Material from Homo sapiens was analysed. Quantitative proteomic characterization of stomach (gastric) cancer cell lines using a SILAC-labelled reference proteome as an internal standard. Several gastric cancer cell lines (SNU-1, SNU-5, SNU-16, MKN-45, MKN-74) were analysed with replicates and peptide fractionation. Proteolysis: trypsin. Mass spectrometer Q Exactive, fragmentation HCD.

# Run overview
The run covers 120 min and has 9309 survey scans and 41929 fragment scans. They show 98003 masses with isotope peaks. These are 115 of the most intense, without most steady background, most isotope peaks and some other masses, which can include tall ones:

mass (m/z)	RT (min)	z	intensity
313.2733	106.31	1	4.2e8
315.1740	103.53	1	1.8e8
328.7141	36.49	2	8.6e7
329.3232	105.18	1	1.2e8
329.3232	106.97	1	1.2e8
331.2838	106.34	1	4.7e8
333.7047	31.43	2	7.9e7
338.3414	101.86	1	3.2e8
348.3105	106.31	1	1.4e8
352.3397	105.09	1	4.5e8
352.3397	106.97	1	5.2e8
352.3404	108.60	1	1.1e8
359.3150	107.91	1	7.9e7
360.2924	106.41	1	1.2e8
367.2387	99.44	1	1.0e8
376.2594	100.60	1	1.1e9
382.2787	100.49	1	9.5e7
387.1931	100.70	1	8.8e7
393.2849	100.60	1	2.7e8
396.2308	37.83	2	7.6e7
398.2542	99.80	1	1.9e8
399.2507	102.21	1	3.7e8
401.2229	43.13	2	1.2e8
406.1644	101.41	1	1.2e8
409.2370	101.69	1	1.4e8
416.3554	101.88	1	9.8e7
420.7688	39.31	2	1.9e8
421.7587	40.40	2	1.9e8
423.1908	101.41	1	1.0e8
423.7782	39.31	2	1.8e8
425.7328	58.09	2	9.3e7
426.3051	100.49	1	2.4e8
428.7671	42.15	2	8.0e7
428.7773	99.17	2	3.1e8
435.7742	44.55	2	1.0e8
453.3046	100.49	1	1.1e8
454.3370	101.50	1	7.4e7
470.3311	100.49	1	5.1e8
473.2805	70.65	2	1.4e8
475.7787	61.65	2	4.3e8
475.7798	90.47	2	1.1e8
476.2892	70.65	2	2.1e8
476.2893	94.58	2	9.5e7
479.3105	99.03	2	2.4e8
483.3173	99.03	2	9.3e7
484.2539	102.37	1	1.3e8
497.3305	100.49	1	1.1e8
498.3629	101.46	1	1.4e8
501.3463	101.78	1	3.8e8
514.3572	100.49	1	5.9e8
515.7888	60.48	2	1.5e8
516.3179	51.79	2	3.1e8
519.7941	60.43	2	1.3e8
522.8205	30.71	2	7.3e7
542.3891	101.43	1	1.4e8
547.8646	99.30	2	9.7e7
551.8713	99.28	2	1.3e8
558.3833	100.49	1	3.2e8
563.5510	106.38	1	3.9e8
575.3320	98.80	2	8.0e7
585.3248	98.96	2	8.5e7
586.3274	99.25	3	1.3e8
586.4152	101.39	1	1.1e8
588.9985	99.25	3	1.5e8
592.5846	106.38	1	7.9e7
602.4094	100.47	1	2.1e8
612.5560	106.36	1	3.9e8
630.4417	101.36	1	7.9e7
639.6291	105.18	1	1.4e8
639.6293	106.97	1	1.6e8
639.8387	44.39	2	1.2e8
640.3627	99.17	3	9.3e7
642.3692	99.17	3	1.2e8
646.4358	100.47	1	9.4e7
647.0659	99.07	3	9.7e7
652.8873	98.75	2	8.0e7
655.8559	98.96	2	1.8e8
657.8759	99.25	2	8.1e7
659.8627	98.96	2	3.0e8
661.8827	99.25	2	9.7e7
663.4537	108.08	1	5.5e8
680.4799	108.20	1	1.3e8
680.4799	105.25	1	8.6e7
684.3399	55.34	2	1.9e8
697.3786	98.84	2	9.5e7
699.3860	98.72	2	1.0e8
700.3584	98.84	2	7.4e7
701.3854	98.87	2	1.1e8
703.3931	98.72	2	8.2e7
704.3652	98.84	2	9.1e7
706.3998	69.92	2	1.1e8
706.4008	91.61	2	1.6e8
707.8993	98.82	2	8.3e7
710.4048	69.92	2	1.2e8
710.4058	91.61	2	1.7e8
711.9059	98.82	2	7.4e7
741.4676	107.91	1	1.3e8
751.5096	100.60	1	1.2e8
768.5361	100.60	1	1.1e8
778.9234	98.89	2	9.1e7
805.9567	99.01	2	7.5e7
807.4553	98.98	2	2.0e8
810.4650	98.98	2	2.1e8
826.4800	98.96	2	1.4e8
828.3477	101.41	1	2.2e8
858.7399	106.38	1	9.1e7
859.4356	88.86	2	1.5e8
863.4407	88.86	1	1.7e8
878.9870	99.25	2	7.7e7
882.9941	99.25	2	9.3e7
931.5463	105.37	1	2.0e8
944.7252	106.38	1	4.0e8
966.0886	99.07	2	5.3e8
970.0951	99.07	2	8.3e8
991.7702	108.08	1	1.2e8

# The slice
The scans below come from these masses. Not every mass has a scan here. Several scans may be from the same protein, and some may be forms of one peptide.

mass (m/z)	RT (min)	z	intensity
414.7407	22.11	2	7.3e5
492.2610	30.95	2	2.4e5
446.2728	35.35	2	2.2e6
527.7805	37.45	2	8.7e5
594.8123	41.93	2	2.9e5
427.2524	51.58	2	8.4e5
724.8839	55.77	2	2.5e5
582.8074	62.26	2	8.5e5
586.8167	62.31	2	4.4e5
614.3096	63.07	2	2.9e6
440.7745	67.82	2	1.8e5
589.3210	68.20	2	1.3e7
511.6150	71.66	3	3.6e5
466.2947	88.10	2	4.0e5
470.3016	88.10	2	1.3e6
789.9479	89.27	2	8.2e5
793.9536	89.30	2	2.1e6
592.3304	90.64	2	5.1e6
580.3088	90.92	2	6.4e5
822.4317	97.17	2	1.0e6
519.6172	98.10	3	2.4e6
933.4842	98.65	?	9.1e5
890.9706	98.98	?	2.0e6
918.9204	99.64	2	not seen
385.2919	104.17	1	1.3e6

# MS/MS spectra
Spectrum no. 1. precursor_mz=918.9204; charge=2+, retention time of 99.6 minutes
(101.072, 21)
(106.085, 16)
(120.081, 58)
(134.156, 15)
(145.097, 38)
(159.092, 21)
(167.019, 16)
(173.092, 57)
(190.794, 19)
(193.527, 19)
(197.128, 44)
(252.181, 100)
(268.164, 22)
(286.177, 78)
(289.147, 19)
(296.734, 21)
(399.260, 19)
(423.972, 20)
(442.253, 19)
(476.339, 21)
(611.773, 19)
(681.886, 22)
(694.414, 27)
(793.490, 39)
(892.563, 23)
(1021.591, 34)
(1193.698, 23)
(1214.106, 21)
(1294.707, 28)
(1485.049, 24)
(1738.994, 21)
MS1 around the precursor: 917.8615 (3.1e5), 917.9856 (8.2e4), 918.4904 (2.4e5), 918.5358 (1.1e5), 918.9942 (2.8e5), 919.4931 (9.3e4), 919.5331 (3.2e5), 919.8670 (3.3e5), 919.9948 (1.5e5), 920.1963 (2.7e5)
Match: no confident match

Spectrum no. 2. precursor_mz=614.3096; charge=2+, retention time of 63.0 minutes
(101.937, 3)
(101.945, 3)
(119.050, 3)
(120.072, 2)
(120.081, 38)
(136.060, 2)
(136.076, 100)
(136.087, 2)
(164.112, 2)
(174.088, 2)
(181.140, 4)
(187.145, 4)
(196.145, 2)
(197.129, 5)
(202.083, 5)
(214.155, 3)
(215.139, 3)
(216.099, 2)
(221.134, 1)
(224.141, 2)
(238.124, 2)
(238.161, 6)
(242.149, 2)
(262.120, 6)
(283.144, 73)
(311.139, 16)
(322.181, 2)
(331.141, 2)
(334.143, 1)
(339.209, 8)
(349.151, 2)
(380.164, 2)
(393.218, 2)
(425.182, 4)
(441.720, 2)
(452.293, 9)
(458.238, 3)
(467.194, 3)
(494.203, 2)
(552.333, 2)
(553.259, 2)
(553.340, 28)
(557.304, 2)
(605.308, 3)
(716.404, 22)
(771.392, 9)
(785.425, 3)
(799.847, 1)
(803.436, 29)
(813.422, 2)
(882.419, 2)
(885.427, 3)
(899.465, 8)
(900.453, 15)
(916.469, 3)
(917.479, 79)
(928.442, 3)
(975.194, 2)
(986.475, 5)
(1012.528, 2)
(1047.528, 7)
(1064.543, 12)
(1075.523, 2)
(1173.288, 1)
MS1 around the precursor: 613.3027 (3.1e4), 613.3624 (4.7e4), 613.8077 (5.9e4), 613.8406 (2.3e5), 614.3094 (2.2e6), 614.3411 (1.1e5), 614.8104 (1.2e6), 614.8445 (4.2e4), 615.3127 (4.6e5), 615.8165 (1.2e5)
Match: YFNSYTLTGR(+6.02) (prob. 99%)
Source protein: ATP synthase F(0) complex subunit k, mitochondrial (ATP5MK, Q96IX5)
Fragment matches:
ion	m/z
y1	181.140
y2	238.161
y3	339.209
y4	452.293
y5	553.340
y6	716.404
y7	803.436
y8	917.479
y9	1064.543
b2	311.139
b3	425.182
y1-NH3	164.112
y2-NH3	221.134
y3-NH3	322.181
y7-H2O	785.425
y7-H2O++	393.218
y8-H2O	899.465
y8-NH3	900.453
y9-NH3	1047.528
b4-H2O	494.203
a2	283.144
p-H2O++	605.308
internal-NS-CO	174.088
internal-TL-CO	187.145
internal-TL-H2O	197.129
internal-NS	202.083
internal-TL	215.139
internal-FN	262.120
internal-FNS-H2O	331.141
internal-FNS	349.151
immonium F	120.081
immonium Y	136.076

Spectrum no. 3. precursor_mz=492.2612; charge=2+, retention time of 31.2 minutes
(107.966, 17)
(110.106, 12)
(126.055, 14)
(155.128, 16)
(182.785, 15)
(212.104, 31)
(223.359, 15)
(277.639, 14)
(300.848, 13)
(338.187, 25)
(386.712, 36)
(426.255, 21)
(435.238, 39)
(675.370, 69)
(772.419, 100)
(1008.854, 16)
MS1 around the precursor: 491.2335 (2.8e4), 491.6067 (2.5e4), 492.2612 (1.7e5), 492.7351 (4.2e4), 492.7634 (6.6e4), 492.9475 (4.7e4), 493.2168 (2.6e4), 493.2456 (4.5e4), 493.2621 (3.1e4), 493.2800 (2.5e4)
Match: GGPPPPNWR(+6.02) (prob. 75%)
Source protein: Catenin delta-1 (CTNND1, O60716), if the peptide is right
Fragment matches:
ion	m/z
y5	675.370
y5++	338.187
y6	772.419
y6++	386.712
y7++	435.238
b3	212.104

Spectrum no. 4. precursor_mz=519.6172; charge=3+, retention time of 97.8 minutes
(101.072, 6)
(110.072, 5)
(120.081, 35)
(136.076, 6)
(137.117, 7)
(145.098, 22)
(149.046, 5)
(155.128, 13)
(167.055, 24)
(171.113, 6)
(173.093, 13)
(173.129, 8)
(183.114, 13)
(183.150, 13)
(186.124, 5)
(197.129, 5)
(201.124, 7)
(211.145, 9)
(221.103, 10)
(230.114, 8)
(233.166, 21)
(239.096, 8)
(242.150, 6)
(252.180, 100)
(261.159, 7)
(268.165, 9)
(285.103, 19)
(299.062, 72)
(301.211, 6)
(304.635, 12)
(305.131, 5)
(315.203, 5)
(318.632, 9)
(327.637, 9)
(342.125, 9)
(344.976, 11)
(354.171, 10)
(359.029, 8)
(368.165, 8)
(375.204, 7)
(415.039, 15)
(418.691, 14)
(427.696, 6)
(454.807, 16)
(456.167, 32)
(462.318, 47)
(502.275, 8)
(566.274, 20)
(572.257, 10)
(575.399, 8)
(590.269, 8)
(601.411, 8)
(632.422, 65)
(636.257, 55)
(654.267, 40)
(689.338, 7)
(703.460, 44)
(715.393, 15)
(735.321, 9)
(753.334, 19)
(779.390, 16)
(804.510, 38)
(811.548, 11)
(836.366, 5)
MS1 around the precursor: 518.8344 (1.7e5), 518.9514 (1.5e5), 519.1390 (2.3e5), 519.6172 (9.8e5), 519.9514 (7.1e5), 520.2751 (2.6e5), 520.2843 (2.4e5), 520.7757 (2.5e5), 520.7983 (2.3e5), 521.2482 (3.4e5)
Match: M(+15.99)HGGGPTVTAGLPLPK(+8.01) (prob. 98%)
Source protein: C-1-tetrahydrofolate synthase, cytoplasmic (MTHFD1, P11586)
Fragment matches:
ion	m/z
y1	155.128
y2	252.180
y4	462.318
y5	575.399
y6	632.422
y7	703.460
y8	804.510
b2	285.103
b3	342.125
b5	456.167
b7	654.267
b7++	327.637
b8	753.334
b9++	427.696
y1-H2O	137.117
b2-CH4SO	221.103
b7-CH4SO	590.269
b7-H2O	636.257
b7-H2O++	318.632
b8-CH4SO	689.338
b8-H2O	735.321
b8-H2O++	368.165
b9-H2O	836.366
b9-H2O++	418.691
internal-TA-CO	145.098
internal-GL	171.113
internal-TA	173.093
internal-TV-CO	173.129
internal-TV-H2O	183.114
internal-LP-CO	183.150
internal-TV	201.124
internal-LP	211.145
internal-TAG	230.114
internal-AGL	242.150
internal-GLP	268.165
immonium H	110.072

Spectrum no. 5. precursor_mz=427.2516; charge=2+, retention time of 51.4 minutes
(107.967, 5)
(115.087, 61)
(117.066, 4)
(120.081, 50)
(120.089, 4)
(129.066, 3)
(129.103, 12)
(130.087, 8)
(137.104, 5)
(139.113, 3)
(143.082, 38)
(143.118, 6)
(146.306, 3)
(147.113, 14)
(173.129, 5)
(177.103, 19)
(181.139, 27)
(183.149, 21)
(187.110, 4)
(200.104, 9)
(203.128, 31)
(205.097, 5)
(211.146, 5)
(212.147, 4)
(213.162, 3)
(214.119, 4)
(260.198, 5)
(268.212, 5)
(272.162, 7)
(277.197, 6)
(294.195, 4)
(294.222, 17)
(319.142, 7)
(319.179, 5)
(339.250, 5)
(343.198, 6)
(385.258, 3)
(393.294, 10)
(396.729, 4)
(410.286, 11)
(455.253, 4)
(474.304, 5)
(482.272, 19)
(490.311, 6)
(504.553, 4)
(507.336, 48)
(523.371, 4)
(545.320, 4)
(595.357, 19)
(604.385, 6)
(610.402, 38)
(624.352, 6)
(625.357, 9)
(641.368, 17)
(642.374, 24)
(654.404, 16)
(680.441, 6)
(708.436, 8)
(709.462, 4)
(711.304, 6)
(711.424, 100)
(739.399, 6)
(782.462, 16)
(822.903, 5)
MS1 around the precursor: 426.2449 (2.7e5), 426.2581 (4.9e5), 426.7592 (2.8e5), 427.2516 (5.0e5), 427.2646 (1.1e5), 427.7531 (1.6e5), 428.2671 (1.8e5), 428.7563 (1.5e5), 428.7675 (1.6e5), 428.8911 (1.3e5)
Match: AAGFNVLR(+6.02) (prob. 99%)
Source protein: Heat shock 70 kDa protein 14 (HSPA14, Q0VDF9)
Fragment matches:
ion	m/z
y1	181.139
y2	294.222
y3	393.294
y4	507.336
y5	654.404
y6	711.424
y7	782.462
b2	143.082
b3	200.104
y2-NH3	277.197
y4-NH3	490.311
a2	115.087
internal-AG	129.066
internal-GF-CO	177.103
internal-GF	205.097
internal-VL	213.162
internal-NV	214.119
internal-GFN	319.142
immonium F	120.081

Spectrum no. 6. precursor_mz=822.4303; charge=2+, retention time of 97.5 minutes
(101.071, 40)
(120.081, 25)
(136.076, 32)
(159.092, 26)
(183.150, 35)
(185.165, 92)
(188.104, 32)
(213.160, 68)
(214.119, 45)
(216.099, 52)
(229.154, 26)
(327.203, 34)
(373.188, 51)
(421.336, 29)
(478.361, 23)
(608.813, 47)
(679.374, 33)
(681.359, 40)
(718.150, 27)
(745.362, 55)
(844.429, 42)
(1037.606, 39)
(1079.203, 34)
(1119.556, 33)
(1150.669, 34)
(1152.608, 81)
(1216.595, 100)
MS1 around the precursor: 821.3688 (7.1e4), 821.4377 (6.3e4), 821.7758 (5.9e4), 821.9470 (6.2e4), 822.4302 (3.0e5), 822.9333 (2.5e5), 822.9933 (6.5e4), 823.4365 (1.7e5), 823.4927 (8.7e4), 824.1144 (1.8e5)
Match: IVNTPFQVLM(+15.99)NSEK(+8.01) (prob. 85%)
Source protein: Transmembrane 9 superfamily member 4 (TM9SF4, Q92544)
Fragment matches:
ion	m/z
y6	745.362
y7	844.429
y9	1119.556
y10	1216.595
y10++	608.813
b2	213.160
b3	327.203
y10-CH4SO	1152.608
a2	185.165
internal-NT-CO	188.104
internal-VN	214.119
internal-NT	216.099
internal-PFQ	373.188
immonium Q	101.071
immonium F	120.081

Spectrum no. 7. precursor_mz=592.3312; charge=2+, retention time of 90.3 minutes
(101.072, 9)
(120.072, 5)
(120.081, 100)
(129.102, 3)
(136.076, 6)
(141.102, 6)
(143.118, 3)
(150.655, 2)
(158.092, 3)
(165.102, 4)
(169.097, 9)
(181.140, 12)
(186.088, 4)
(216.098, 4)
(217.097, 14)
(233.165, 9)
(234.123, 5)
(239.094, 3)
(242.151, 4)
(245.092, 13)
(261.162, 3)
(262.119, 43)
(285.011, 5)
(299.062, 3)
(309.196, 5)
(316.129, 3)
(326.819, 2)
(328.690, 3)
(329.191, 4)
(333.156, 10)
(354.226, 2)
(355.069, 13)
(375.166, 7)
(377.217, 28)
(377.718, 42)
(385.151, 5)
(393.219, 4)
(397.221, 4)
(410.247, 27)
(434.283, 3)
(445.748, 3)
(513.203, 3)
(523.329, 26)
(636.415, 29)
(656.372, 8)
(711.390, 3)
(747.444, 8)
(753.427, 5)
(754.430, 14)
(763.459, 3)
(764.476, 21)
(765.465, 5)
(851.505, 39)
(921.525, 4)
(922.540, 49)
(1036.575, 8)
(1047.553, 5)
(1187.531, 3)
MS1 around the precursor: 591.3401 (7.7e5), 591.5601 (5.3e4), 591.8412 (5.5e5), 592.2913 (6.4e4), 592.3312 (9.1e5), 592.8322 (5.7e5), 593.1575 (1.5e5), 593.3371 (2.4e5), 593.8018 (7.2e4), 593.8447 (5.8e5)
Match: FNASQLITQR(+6.02) (prob. 99%)
Source protein: Prohibitin-2 (PHB2, Q99623)
Fragment matches:
ion	m/z
y1	181.140
y2	309.196
y3	410.247
y4	523.329
y5	636.415
y6	764.476
y7	851.505
y8	922.540
y9	1036.575
b2	262.119
b3	333.156
y3-NH3	393.219
y6-NH3	747.444
b2-NH3	245.092
b3-NH3	316.129
a2	234.123
internal-NA-CO	158.092
internal-NA	186.088
internal-SQ	216.098
internal-QL	242.151
immonium Q	101.072
immonium F	120.081

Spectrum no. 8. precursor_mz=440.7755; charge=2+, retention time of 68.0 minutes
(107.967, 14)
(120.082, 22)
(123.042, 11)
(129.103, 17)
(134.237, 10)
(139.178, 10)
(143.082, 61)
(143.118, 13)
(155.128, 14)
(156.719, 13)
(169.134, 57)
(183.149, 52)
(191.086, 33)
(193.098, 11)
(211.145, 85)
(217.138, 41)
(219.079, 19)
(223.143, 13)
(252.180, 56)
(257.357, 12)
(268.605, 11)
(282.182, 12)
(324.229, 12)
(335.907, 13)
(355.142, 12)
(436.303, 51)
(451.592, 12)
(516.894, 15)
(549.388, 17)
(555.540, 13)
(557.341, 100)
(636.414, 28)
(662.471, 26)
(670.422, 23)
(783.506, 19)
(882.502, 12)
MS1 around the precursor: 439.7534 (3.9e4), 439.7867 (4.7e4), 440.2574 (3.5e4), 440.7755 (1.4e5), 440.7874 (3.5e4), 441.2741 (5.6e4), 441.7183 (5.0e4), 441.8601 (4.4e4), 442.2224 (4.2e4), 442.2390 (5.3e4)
Match: SMLLLAPK(+8.01) (prob. 99%)
Source protein: N-terminal kinase-like protein (SCYL1, Q96KG9)
Fragment matches:
ion	m/z
y1	155.128
y2	252.180
y4	436.303
y5	549.388
y6	662.471
b2	219.079
a2	191.086
internal-LAP	282.182

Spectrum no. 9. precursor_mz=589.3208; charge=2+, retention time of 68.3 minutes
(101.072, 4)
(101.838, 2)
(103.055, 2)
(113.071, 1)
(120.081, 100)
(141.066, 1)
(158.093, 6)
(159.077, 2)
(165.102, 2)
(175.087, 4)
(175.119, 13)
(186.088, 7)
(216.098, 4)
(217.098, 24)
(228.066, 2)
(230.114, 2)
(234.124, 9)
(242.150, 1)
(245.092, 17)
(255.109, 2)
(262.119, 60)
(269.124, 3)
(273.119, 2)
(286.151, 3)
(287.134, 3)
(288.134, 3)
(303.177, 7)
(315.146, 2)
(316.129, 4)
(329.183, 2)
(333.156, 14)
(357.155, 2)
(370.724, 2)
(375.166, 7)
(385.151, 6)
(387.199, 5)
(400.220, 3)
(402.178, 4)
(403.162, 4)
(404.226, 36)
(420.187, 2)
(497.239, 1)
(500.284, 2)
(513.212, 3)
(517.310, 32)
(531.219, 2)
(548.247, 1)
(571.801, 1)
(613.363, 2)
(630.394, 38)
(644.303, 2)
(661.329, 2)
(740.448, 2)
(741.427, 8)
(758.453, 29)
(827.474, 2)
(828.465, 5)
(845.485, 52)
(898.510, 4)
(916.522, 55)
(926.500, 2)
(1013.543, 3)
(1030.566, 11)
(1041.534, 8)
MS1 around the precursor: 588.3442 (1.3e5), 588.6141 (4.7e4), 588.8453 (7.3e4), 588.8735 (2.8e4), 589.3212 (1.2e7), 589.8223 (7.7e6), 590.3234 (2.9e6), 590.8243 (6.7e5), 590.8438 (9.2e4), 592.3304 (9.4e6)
Compared with scan 7, this peptide measures about 6.02 Da lighter. Shared peaks include that scan's b2 and b3. Moved by the same mass: that scan's y1 to 175.119, y2 to 303.177, y3 to 404.226, y4 to 517.310, y5 to 630.394.
Match: FNASQLITQR (prob. 99%)
Source protein: Prohibitin-2 (PHB2, Q99623)
Fragment matches:
ion	m/z
y1	175.119
y2	303.177
y3	404.226
y4	517.310
y5	630.394
y6	758.453
y7	845.485
y8	916.522
y9	1030.566
b2	262.119
b3	333.156
b4	420.187
b5	548.247
b6	661.329
y1-NH3	158.093
y2-NH3	286.151
y3-NH3	387.199
y4-NH3	500.284
y5-NH3	613.363
y6-H2O	740.448
y6-NH3	741.427
y6-H2O++	370.724
y7-H2O	827.474
y7-NH3	828.465
y8-H2O	898.510
y9-NH3	1013.543
b2-NH3	245.092
b3-H2O	315.146
b3-NH3	316.129
b4-H2O	402.178
b4-NH3	403.162
b5-NH3	531.219
b6-NH3	644.303
a2	234.124
internal-AS-H2O	141.066
internal-AS	159.077
internal-NA	186.088
internal-SQ	216.098
internal-TQ	230.114
internal-QL	242.150
internal-NAS-H2O	255.109
internal-ASQ-H2O	269.124
internal-NAS	273.119
internal-ASQ	287.134
internal-SQL	329.183
internal-ASQL	400.220
immonium Q	101.072
immonium F	120.081

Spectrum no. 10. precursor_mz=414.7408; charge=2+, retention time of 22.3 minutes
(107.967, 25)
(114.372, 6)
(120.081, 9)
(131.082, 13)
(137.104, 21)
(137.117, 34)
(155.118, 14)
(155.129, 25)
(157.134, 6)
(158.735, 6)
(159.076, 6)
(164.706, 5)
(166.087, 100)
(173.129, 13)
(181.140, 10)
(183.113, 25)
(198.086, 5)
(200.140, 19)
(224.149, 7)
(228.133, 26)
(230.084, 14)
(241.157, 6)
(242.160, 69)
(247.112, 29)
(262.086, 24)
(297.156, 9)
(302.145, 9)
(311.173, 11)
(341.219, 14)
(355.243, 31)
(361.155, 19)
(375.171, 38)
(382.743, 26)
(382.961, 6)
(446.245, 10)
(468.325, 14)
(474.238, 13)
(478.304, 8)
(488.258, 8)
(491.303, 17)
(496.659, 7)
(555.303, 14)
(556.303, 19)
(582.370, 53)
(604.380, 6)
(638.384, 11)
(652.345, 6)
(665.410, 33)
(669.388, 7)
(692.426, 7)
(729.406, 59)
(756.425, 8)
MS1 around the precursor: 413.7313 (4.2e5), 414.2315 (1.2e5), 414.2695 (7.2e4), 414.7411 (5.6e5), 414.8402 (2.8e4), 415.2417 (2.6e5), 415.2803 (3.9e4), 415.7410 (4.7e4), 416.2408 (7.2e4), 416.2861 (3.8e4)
Match: VM(+15.99)NLISK(+8.01) (prob. 99%)
Source protein: Putative protein FAM10A5 (ST13P5, Q8NFI4) (or a close relative)
Fragment matches:
ion	m/z
y1	155.129
y2	242.160
y3	355.243
y4	468.325
y5	582.370
y6	729.406
b2	247.112
b3	361.155
b4	474.238
y1-H2O	137.117
y2-H2O	224.149
y6-CH4SO	665.410
b2-CH4SO	183.113
b3-CH4SO	297.156
a4	446.245
p-CH4SO++	382.743
internal-NLI	341.219
internal-M(+15.99)NL	375.171
internal-M(+15.99)NLI	488.258

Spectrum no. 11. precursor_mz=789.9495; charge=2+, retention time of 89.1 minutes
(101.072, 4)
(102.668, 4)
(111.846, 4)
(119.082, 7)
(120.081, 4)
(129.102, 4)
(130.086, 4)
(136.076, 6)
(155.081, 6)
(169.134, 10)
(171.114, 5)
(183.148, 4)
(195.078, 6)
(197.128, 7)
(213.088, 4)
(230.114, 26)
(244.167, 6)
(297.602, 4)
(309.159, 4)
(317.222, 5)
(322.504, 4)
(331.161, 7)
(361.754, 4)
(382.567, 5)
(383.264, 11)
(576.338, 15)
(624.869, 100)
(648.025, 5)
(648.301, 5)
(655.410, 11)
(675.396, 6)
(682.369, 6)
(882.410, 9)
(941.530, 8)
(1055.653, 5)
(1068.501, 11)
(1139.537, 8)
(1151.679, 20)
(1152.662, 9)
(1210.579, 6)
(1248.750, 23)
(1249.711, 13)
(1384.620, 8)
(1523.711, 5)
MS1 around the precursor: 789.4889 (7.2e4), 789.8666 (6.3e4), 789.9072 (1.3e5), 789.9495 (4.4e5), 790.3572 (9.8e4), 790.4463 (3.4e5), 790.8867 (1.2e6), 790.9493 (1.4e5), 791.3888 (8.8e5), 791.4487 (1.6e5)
Match: TQTPPLGQTPQLGLK (prob. 90%)
Source protein: Eukaryotic translation initiation factor 4 gamma 2 (EIF4G2, P78344)
Fragment matches:
ion	m/z
y3	317.222
y6	655.410
y9	941.530
y11	1151.679
y11++	576.338
y12	1248.750
y12++	624.869
y13++	675.396
b2	230.114
b3	331.161
y1-H2O	129.102
y1-NH3	130.086
b2-NH3	213.088
internal-LG	171.114
immonium Q	101.072

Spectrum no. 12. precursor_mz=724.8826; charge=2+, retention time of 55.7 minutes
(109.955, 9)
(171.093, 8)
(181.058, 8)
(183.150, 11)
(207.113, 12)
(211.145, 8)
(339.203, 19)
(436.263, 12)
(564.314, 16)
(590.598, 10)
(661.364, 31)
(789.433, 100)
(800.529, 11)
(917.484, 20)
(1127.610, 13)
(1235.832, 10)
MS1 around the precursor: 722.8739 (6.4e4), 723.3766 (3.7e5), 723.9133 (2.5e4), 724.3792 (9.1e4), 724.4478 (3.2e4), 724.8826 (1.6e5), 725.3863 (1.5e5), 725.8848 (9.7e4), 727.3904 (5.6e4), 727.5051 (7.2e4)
Match: SFSPLQPGQAPTGR(+6.02) (prob. 90%)
Source protein: Autophagy-related protein 9A (ATG9A, Q7Z3C6)
Fragment matches:
ion	m/z
y3	339.203
y4	436.263
y8	789.433
y9	917.484
y11	1127.610
y11++	564.314
a2	207.113

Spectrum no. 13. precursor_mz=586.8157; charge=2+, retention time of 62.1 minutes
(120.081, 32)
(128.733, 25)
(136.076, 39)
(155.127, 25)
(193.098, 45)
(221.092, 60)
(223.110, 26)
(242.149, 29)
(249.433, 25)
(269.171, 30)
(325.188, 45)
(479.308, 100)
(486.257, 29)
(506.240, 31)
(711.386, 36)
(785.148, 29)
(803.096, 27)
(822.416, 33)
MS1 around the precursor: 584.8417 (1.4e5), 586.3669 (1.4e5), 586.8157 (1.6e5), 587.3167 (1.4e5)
Match: GYIQMTPLNK(+8.01) (prob. 99%)
Source protein: Multidrug resistance-associated protein 1 (ABCC1, P33527)
Fragment matches:
ion	m/z
y1	155.127
y2	269.171
y4	479.308
y6	711.386
b2	221.092
y7-NH3	822.416
a2	193.098
internal-IQ	242.149
internal-PLN	325.188
immonium Y	136.076

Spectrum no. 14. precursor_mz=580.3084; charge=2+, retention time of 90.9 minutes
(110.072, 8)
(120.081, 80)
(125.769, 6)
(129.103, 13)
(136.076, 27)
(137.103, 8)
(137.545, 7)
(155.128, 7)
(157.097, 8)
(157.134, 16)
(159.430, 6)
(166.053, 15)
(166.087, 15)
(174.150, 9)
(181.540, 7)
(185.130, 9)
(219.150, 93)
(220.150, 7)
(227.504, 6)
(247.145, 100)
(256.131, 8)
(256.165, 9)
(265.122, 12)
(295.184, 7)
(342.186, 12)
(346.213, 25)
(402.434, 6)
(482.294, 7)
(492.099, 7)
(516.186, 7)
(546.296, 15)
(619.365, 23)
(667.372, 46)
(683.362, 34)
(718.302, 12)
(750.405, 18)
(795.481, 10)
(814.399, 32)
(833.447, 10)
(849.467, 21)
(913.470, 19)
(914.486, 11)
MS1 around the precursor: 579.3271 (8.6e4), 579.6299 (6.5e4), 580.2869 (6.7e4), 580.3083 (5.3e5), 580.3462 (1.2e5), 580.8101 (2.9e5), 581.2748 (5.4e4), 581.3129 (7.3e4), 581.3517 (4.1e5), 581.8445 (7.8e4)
Match: VFVMPNGM(+15.99)LK(+8.01) (prob. 35%); VFVM(+15.99)PNGMLK(+8.01) (prob. 5%)
The peaks do not settle the modification site.
Source protein: Proteasome activator complex subunit 3 (PSME3, P61289), if the peptide is right
Fragment matches (first sequence):
ion	m/z
y1	155.128
y6	683.362
y6++	342.186
y7	814.399
y8	913.470
b2	247.145
b3	346.213
y6-CH4SO	619.365
y7-CH4SO	750.405
a2	219.150
immonium F	120.081

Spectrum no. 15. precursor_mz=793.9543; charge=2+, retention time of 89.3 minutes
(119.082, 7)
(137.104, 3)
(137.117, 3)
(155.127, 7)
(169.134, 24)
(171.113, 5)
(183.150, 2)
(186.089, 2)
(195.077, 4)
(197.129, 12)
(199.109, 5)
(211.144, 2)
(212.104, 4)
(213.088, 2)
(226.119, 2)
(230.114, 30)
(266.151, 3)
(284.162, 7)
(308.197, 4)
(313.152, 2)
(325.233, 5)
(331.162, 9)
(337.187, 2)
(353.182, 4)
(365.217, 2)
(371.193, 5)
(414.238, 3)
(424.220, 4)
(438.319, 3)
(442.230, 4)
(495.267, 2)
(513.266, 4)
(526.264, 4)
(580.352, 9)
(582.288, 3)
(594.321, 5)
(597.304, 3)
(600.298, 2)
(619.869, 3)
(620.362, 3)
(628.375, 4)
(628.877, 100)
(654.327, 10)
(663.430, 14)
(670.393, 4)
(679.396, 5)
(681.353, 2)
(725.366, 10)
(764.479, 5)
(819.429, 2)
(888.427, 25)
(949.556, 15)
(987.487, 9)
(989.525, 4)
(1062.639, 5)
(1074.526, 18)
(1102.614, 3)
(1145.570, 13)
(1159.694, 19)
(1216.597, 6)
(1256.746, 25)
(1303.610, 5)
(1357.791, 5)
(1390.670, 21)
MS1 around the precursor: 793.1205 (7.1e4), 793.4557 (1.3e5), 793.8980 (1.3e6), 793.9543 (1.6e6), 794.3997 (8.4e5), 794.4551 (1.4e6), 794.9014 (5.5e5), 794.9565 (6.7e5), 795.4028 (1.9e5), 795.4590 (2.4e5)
Relative to scan 11, this peptide measures about 8.01 Da heavier. The peaks in common include that scan's b2 and b3. Moved by the same mass, divided by the ion's charge: scan 11's y3 to 325.233, y6 to 663.430, y9 to 949.556, y11 to 1159.694, y11++ to 580.352.
Match: TQTPPLGQTPQLGLK(+8.01) (prob. 99%)
Source protein: Eukaryotic translation initiation factor 4 gamma 2 (EIF4G2, P78344)
Fragment matches:
ion	m/z
y1	155.127
y3	325.233
y4	438.319
y6	663.430
y7	764.479
y9	949.556
y10	1062.639
y11	1159.694
y11++	580.352
y12	1256.746
y12++	628.877
y13	1357.791
y13++	679.396
b2	230.114
b3	331.162
y1-H2O	137.117
y12-H2O++	619.869
y12-NH3++	620.362
y13-H2O++	670.393
b2-H2O	212.104
b2-NH3	213.088
b3-H2O	313.152
internal-LG	171.113
internal-PL-CO	183.150
internal-GQ	186.089
internal-TP	199.109
internal-PL	211.144
internal-PQ	226.119
internal-PPL	308.197
internal-PPLG	365.217
internal-QTPP	424.220
internal-PPLGQT	594.321

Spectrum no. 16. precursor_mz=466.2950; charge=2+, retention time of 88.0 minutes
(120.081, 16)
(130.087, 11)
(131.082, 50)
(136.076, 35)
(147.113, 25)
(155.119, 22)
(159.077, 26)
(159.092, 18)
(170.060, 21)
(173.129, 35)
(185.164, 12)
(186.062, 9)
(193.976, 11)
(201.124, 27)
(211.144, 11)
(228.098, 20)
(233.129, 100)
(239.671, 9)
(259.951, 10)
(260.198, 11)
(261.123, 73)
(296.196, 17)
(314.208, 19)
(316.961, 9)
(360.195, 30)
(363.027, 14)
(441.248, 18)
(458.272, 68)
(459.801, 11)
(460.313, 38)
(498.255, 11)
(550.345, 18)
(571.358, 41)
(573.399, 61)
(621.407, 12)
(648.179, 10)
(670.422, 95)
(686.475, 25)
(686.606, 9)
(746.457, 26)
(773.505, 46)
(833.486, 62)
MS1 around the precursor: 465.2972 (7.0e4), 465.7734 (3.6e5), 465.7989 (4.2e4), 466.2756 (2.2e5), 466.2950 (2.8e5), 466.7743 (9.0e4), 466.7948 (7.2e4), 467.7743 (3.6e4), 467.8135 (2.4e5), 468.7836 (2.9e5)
Match: ASSLISLLK (prob. 99%)
Source protein: Eukaryotic translation initiation factor 4 gamma 2 (EIF4G2, P78344)
Fragment matches:
ion	m/z
y1	147.113
y2	260.198
y4	460.313
y5	573.399
y6	686.475
y7	773.505
b2	159.077
y1-NH3	130.087
b3-H2O	228.098
a2	131.082
internal-SLI-H2O	296.196
internal-SLI	314.208

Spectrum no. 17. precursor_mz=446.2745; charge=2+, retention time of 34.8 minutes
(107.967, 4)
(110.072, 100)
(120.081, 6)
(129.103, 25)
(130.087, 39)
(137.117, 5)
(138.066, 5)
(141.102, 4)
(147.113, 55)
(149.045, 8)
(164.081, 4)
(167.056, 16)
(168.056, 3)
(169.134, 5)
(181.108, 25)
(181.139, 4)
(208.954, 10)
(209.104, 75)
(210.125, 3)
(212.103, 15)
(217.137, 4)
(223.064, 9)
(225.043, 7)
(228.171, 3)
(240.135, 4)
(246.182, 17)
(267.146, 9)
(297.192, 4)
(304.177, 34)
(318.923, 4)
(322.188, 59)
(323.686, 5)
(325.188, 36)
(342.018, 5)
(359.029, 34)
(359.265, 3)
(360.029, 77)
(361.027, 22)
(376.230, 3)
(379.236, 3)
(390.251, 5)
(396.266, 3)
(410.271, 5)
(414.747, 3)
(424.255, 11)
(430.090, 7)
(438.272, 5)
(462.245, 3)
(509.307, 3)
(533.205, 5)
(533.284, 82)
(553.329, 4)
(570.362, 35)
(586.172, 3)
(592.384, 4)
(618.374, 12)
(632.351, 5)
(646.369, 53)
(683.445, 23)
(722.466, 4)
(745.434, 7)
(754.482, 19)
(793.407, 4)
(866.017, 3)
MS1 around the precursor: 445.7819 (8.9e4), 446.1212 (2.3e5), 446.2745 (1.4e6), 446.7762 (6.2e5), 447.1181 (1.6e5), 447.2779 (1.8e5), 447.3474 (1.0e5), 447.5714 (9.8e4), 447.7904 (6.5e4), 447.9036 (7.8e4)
Match: HAIPNLVK (prob. 99%)
Source protein: Catenin delta-1 (CTNND1, O60716)
Fragment matches:
ion	m/z
y1	147.113
y2	246.182
y3	359.265
y5	570.362
y6	683.445
y7	754.482
b2	209.104
b3	322.188
b4++	210.125
b5	533.284
b5++	267.146
b6	646.369
b6++	323.686
b7	745.434
y1-H2O	129.103
y1-NH3	130.087
y2-H2O	228.171
b3-H2O	304.177
a2	181.108
a6	618.374
internal-PN	212.103
internal-IPN	325.188
internal-PNLV	424.255
internal-IPNL	438.272
immonium H	110.072

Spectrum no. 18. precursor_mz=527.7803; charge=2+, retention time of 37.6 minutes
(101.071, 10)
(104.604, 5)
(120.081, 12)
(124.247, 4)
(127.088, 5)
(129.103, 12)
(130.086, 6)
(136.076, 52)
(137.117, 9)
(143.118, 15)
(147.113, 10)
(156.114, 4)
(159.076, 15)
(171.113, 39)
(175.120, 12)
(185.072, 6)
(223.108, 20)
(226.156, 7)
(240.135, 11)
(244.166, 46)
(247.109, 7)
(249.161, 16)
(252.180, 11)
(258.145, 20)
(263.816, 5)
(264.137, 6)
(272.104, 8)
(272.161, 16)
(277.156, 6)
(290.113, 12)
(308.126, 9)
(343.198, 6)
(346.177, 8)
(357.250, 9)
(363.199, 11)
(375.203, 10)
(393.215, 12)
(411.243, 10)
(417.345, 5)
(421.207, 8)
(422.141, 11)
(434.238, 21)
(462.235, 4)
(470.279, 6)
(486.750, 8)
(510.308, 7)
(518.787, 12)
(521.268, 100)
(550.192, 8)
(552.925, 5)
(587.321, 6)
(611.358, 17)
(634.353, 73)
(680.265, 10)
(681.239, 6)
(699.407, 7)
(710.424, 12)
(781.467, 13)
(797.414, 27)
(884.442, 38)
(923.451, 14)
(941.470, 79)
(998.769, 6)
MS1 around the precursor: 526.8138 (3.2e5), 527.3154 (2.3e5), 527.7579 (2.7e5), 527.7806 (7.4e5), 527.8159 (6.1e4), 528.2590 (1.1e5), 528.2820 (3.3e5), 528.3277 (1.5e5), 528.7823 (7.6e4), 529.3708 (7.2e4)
Match: IGSYLSASTR (prob. 99%)
Source protein: N-terminal kinase-like protein (SCYL1, Q96KG9)
Fragment matches:
ion	m/z
y1	175.120
y3	363.199
y4	434.238
y5	521.268
y6	634.353
y7	797.414
y8	884.442
y9	941.470
b2	171.113
b3	258.145
b4	421.207
y3-NH3	346.177
y9-H2O	923.451
y9-H2O++	462.235
b3-H2O	240.135
a2	143.118
a4	393.215
internal-SA	159.076
internal-YL-CO	249.161
internal-LSA	272.161
internal-YL	277.156
internal-GSY-H2O	290.113
internal-GSY	308.126
immonium Y	136.076

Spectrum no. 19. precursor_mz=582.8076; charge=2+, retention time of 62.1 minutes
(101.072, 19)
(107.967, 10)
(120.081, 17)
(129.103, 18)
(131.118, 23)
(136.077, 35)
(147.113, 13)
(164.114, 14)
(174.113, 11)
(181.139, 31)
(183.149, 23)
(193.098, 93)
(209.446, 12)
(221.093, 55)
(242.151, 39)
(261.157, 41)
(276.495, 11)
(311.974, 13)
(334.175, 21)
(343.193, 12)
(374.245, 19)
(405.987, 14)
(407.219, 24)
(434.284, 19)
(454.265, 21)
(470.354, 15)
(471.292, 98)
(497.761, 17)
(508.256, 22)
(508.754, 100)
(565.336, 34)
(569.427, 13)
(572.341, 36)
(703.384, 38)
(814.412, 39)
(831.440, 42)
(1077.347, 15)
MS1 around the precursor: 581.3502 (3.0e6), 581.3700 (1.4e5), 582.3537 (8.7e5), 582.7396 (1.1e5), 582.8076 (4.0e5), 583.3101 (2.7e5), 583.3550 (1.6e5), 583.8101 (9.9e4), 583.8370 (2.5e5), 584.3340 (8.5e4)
Against scan 13, this peptide measures about 8.02 Da lighter. Recurring here: that scan's b2. Shifted by that mass: scan 13's y1 to 147.113, y2 to 261.157, y4 to 471.292, y6 to 703.384.
Match: GYIQMTPLNK (prob. 99%)
Source protein: Multidrug resistance-associated protein 1 (ABCC1, P33527)
Fragment matches:
ion	m/z
y1	147.113
y2	261.157
y3	374.245
y4	471.292
y5	572.341
y6	703.384
y7	831.440
b2	221.093
b3	334.175
y1-H2O	129.103
y4-NH3	454.265
y6-H2O++	343.193
y7-NH3	814.412
y7-H2O++	407.219
a2	193.098
internal-IQ	242.151
immonium Q	101.072
immonium Y	136.077

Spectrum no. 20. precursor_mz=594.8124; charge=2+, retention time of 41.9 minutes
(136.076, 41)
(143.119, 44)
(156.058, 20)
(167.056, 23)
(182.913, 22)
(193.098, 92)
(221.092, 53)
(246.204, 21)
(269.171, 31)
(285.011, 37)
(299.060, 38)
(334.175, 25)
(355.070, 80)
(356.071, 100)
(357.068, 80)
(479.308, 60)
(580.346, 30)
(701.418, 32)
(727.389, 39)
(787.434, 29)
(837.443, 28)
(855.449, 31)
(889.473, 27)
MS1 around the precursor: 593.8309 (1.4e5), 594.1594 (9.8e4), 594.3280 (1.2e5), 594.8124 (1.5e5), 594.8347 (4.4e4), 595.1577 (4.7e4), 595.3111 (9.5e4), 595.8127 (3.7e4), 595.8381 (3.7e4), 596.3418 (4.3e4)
Relative to scan 13, this peptide measures about 15.99 Da heavier. Recurring here: scan 13's b2, y2 and y4. Shifted by that mass: that scan's y6 to 727.389.
Match: GYIQM(+15.99)TPLNK(+8.01) (prob. 99%)
Source protein: Multidrug resistance-associated protein 1 (ABCC1, P33527)
Fragment matches:
ion	m/z
y2	269.171
y4	479.308
y5	580.346
y6	727.389
y7	855.449
b2	221.092
b3	334.175
y7-H2O	837.443
a2	193.098
immonium Y	136.076

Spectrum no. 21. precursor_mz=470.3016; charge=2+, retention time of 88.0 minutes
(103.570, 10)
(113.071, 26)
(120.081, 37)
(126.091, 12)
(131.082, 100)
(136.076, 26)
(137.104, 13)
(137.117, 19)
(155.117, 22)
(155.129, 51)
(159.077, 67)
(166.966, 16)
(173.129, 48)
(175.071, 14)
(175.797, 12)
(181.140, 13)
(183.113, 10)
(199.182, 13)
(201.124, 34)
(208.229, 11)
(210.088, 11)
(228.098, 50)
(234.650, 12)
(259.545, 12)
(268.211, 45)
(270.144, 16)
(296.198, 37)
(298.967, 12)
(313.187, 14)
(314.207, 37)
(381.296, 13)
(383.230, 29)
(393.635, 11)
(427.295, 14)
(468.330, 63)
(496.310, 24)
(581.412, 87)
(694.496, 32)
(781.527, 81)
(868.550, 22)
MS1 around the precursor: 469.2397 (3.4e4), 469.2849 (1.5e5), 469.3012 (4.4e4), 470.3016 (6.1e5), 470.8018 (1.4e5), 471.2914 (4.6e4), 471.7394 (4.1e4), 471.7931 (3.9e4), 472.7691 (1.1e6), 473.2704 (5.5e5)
Compared with scan 16, this peptide measures about 8.01 Da heavier. Shared peaks include scan 16's b2. Shifted by that mass: scan 16's y1 to 155.129, y2 to 268.211, y4 to 468.330, y5 to 581.412, y6 to 694.496.
Match: ASSLISLLK(+8.01) (prob. 99%)
Source protein: Eukaryotic translation initiation factor 4 gamma 2 (EIF4G2, P78344)
Fragment matches:
ion	m/z
y1	155.129
y2	268.211
y3	381.296
y4	468.330
y5	581.412
y6	694.496
y7	781.527
b2	159.077
y1-H2O	137.117
b3-H2O	228.098
a2	131.082
internal-SL-CO	173.129
internal-SS	175.071
internal-SL-H2O	183.113
internal-SL	201.124
internal-SLI-H2O	296.198
internal-SLI	314.207
internal-LISL	427.295

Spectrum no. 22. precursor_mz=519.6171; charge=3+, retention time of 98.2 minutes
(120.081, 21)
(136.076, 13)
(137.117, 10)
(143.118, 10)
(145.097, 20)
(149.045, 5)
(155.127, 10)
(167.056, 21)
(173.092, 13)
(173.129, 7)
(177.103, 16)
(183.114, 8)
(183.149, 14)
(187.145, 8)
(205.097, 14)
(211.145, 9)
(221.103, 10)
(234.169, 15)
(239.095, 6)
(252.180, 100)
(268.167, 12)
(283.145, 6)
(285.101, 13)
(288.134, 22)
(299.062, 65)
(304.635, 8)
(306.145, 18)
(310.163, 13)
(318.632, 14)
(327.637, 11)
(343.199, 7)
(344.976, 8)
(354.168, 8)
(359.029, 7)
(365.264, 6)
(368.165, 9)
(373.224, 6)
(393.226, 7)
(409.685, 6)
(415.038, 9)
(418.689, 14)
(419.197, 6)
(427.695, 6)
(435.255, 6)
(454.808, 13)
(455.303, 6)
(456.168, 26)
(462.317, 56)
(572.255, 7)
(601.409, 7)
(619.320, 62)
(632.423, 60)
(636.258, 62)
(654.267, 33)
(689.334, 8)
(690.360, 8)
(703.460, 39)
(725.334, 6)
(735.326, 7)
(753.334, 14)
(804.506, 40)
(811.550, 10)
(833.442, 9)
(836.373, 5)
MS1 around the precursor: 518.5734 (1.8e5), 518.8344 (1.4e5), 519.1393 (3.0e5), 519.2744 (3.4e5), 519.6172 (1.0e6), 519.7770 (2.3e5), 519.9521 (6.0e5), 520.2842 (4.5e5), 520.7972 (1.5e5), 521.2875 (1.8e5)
Same precursor as scan 4 and at about the same time. Recurring here: that scan's b8, b9++, y1, y2, y4, y6, y7 and y8.
Match: M(+15.99)HGGGPTVTAGLPLPK(+8.01) (prob. 99%)
Source protein: C-1-tetrahydrofolate synthase, cytoplasmic (MTHFD1, P11586)
Fragment matches:
ion	m/z
y1	155.127
y2	252.180
y3	365.264
y4	462.317
y6	632.423
y7	703.460
y8	804.506
b2	285.101
b5	456.168
b7	654.267
b7++	327.637
b8	753.334
b9++	427.695
y1-H2O	137.117
y2-H2O	234.169
b2-CH4SO	221.103
b7-H2O	636.258
b7-H2O++	318.632
b8-CH4SO	689.334
b8-H2O	735.326
b8-H2O++	368.165
b9-H2O	836.373
b9-H2O++	418.689
internal-TA-CO	145.097
internal-TA	173.092
internal-LP-CO	183.149
internal-LP	211.145
internal-GLP	268.167
internal-TAGL	343.199

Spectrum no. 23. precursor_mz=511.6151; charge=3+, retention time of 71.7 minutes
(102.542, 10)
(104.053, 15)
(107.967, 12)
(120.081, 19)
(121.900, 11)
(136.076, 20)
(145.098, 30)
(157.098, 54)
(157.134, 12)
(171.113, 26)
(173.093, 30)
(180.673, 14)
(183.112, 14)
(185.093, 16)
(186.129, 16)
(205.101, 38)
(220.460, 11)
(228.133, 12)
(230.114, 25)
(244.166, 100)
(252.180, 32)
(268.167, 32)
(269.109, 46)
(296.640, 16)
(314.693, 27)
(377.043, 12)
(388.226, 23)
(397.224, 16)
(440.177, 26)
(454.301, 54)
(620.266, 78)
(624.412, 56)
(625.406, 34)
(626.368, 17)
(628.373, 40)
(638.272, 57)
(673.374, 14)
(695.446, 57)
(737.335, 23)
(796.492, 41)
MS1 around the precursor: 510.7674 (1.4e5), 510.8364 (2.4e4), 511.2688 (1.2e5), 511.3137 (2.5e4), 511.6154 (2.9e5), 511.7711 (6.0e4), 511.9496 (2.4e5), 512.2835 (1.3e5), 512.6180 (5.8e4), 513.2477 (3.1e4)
Match: MHGGGPTVTAGLPLPK (prob. 99%)
Source protein: C-1-tetrahydrofolate synthase, cytoplasmic (MTHFD1, P11586)
Fragment matches:
ion	m/z
y2	244.166
y4	454.301
y6	624.412
y7	695.446
y8	796.492
b2	269.109
b5	440.177
b7	638.272
b8	737.335
b7-H2O	620.266
internal-TA-CO	145.098
internal-GL	171.113
internal-TA	173.093
internal-TAG	230.114
internal-GLP	268.167
immonium M	104.053

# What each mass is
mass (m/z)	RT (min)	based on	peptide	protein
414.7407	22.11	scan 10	VM(+15.99)NLISK(+8.01)	ST13P5 (or a close relative)
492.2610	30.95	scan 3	GGPPPPNWR(+6.02) (uncertain)	CTNND1, if the peptide is right
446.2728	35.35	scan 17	HAIPNLVK	CTNND1
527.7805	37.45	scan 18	IGSYLSASTR	SCYL1
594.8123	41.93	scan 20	GYIQM(+15.99)TPLNK(+8.01)	ABCC1
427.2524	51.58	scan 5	AAGFNVLR(+6.02)	HSPA14
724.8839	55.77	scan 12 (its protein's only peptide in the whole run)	SFSPLQPGQAPTGR(+6.02)	ATG9A (rests on one peptide)
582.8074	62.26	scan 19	GYIQMTPLNK	ABCC1
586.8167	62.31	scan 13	GYIQMTPLNK(+8.01)	ABCC1
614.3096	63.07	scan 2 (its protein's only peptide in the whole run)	YFNSYTLTGR(+6.02)	ATP5MK (rests on one peptide)
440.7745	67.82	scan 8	SMLLLAPK(+8.01)	SCYL1
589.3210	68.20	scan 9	FNASQLITQR	PHB2
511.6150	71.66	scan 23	MHGGGPTVTAGLPLPK	MTHFD1
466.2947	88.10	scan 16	ASSLISLLK	EIF4G2
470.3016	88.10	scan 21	ASSLISLLK(+8.01)	EIF4G2
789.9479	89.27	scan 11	TQTPPLGQTPQLGLK	EIF4G2
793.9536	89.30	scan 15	TQTPPLGQTPQLGLK(+8.01)	EIF4G2
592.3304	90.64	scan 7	FNASQLITQR(+6.02)	PHB2
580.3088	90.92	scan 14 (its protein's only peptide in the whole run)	VFVMPNGM(+15.99)LK(+8.01) (only a guess)	PSME3, if the peptide is right (rests on one peptide)
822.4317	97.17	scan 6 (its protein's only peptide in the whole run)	IVNTPFQVLM(+15.99)NSEK(+8.01)	TM9SF4 (rests on one peptide)
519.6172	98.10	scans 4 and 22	M(+15.99)HGGGPTVTAGLPLPK(+8.01)	MTHFD1
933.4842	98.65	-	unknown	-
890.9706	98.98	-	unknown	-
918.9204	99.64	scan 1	unknown	-
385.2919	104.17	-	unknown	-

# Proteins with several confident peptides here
- Scans 8 and 18: 2 peptides of N-terminal kinase-like protein (SCYL1, Q96KG9). These scans cover residues 411-418 and 455-464 of its 808 residues.
- Scans 11, 15, 16 and 21: 2 peptides of Eukaryotic translation initiation factor 4 gamma 2 (EIF4G2, P78344). These scans cover residues 506-520 and 600-608 of its 907 residues.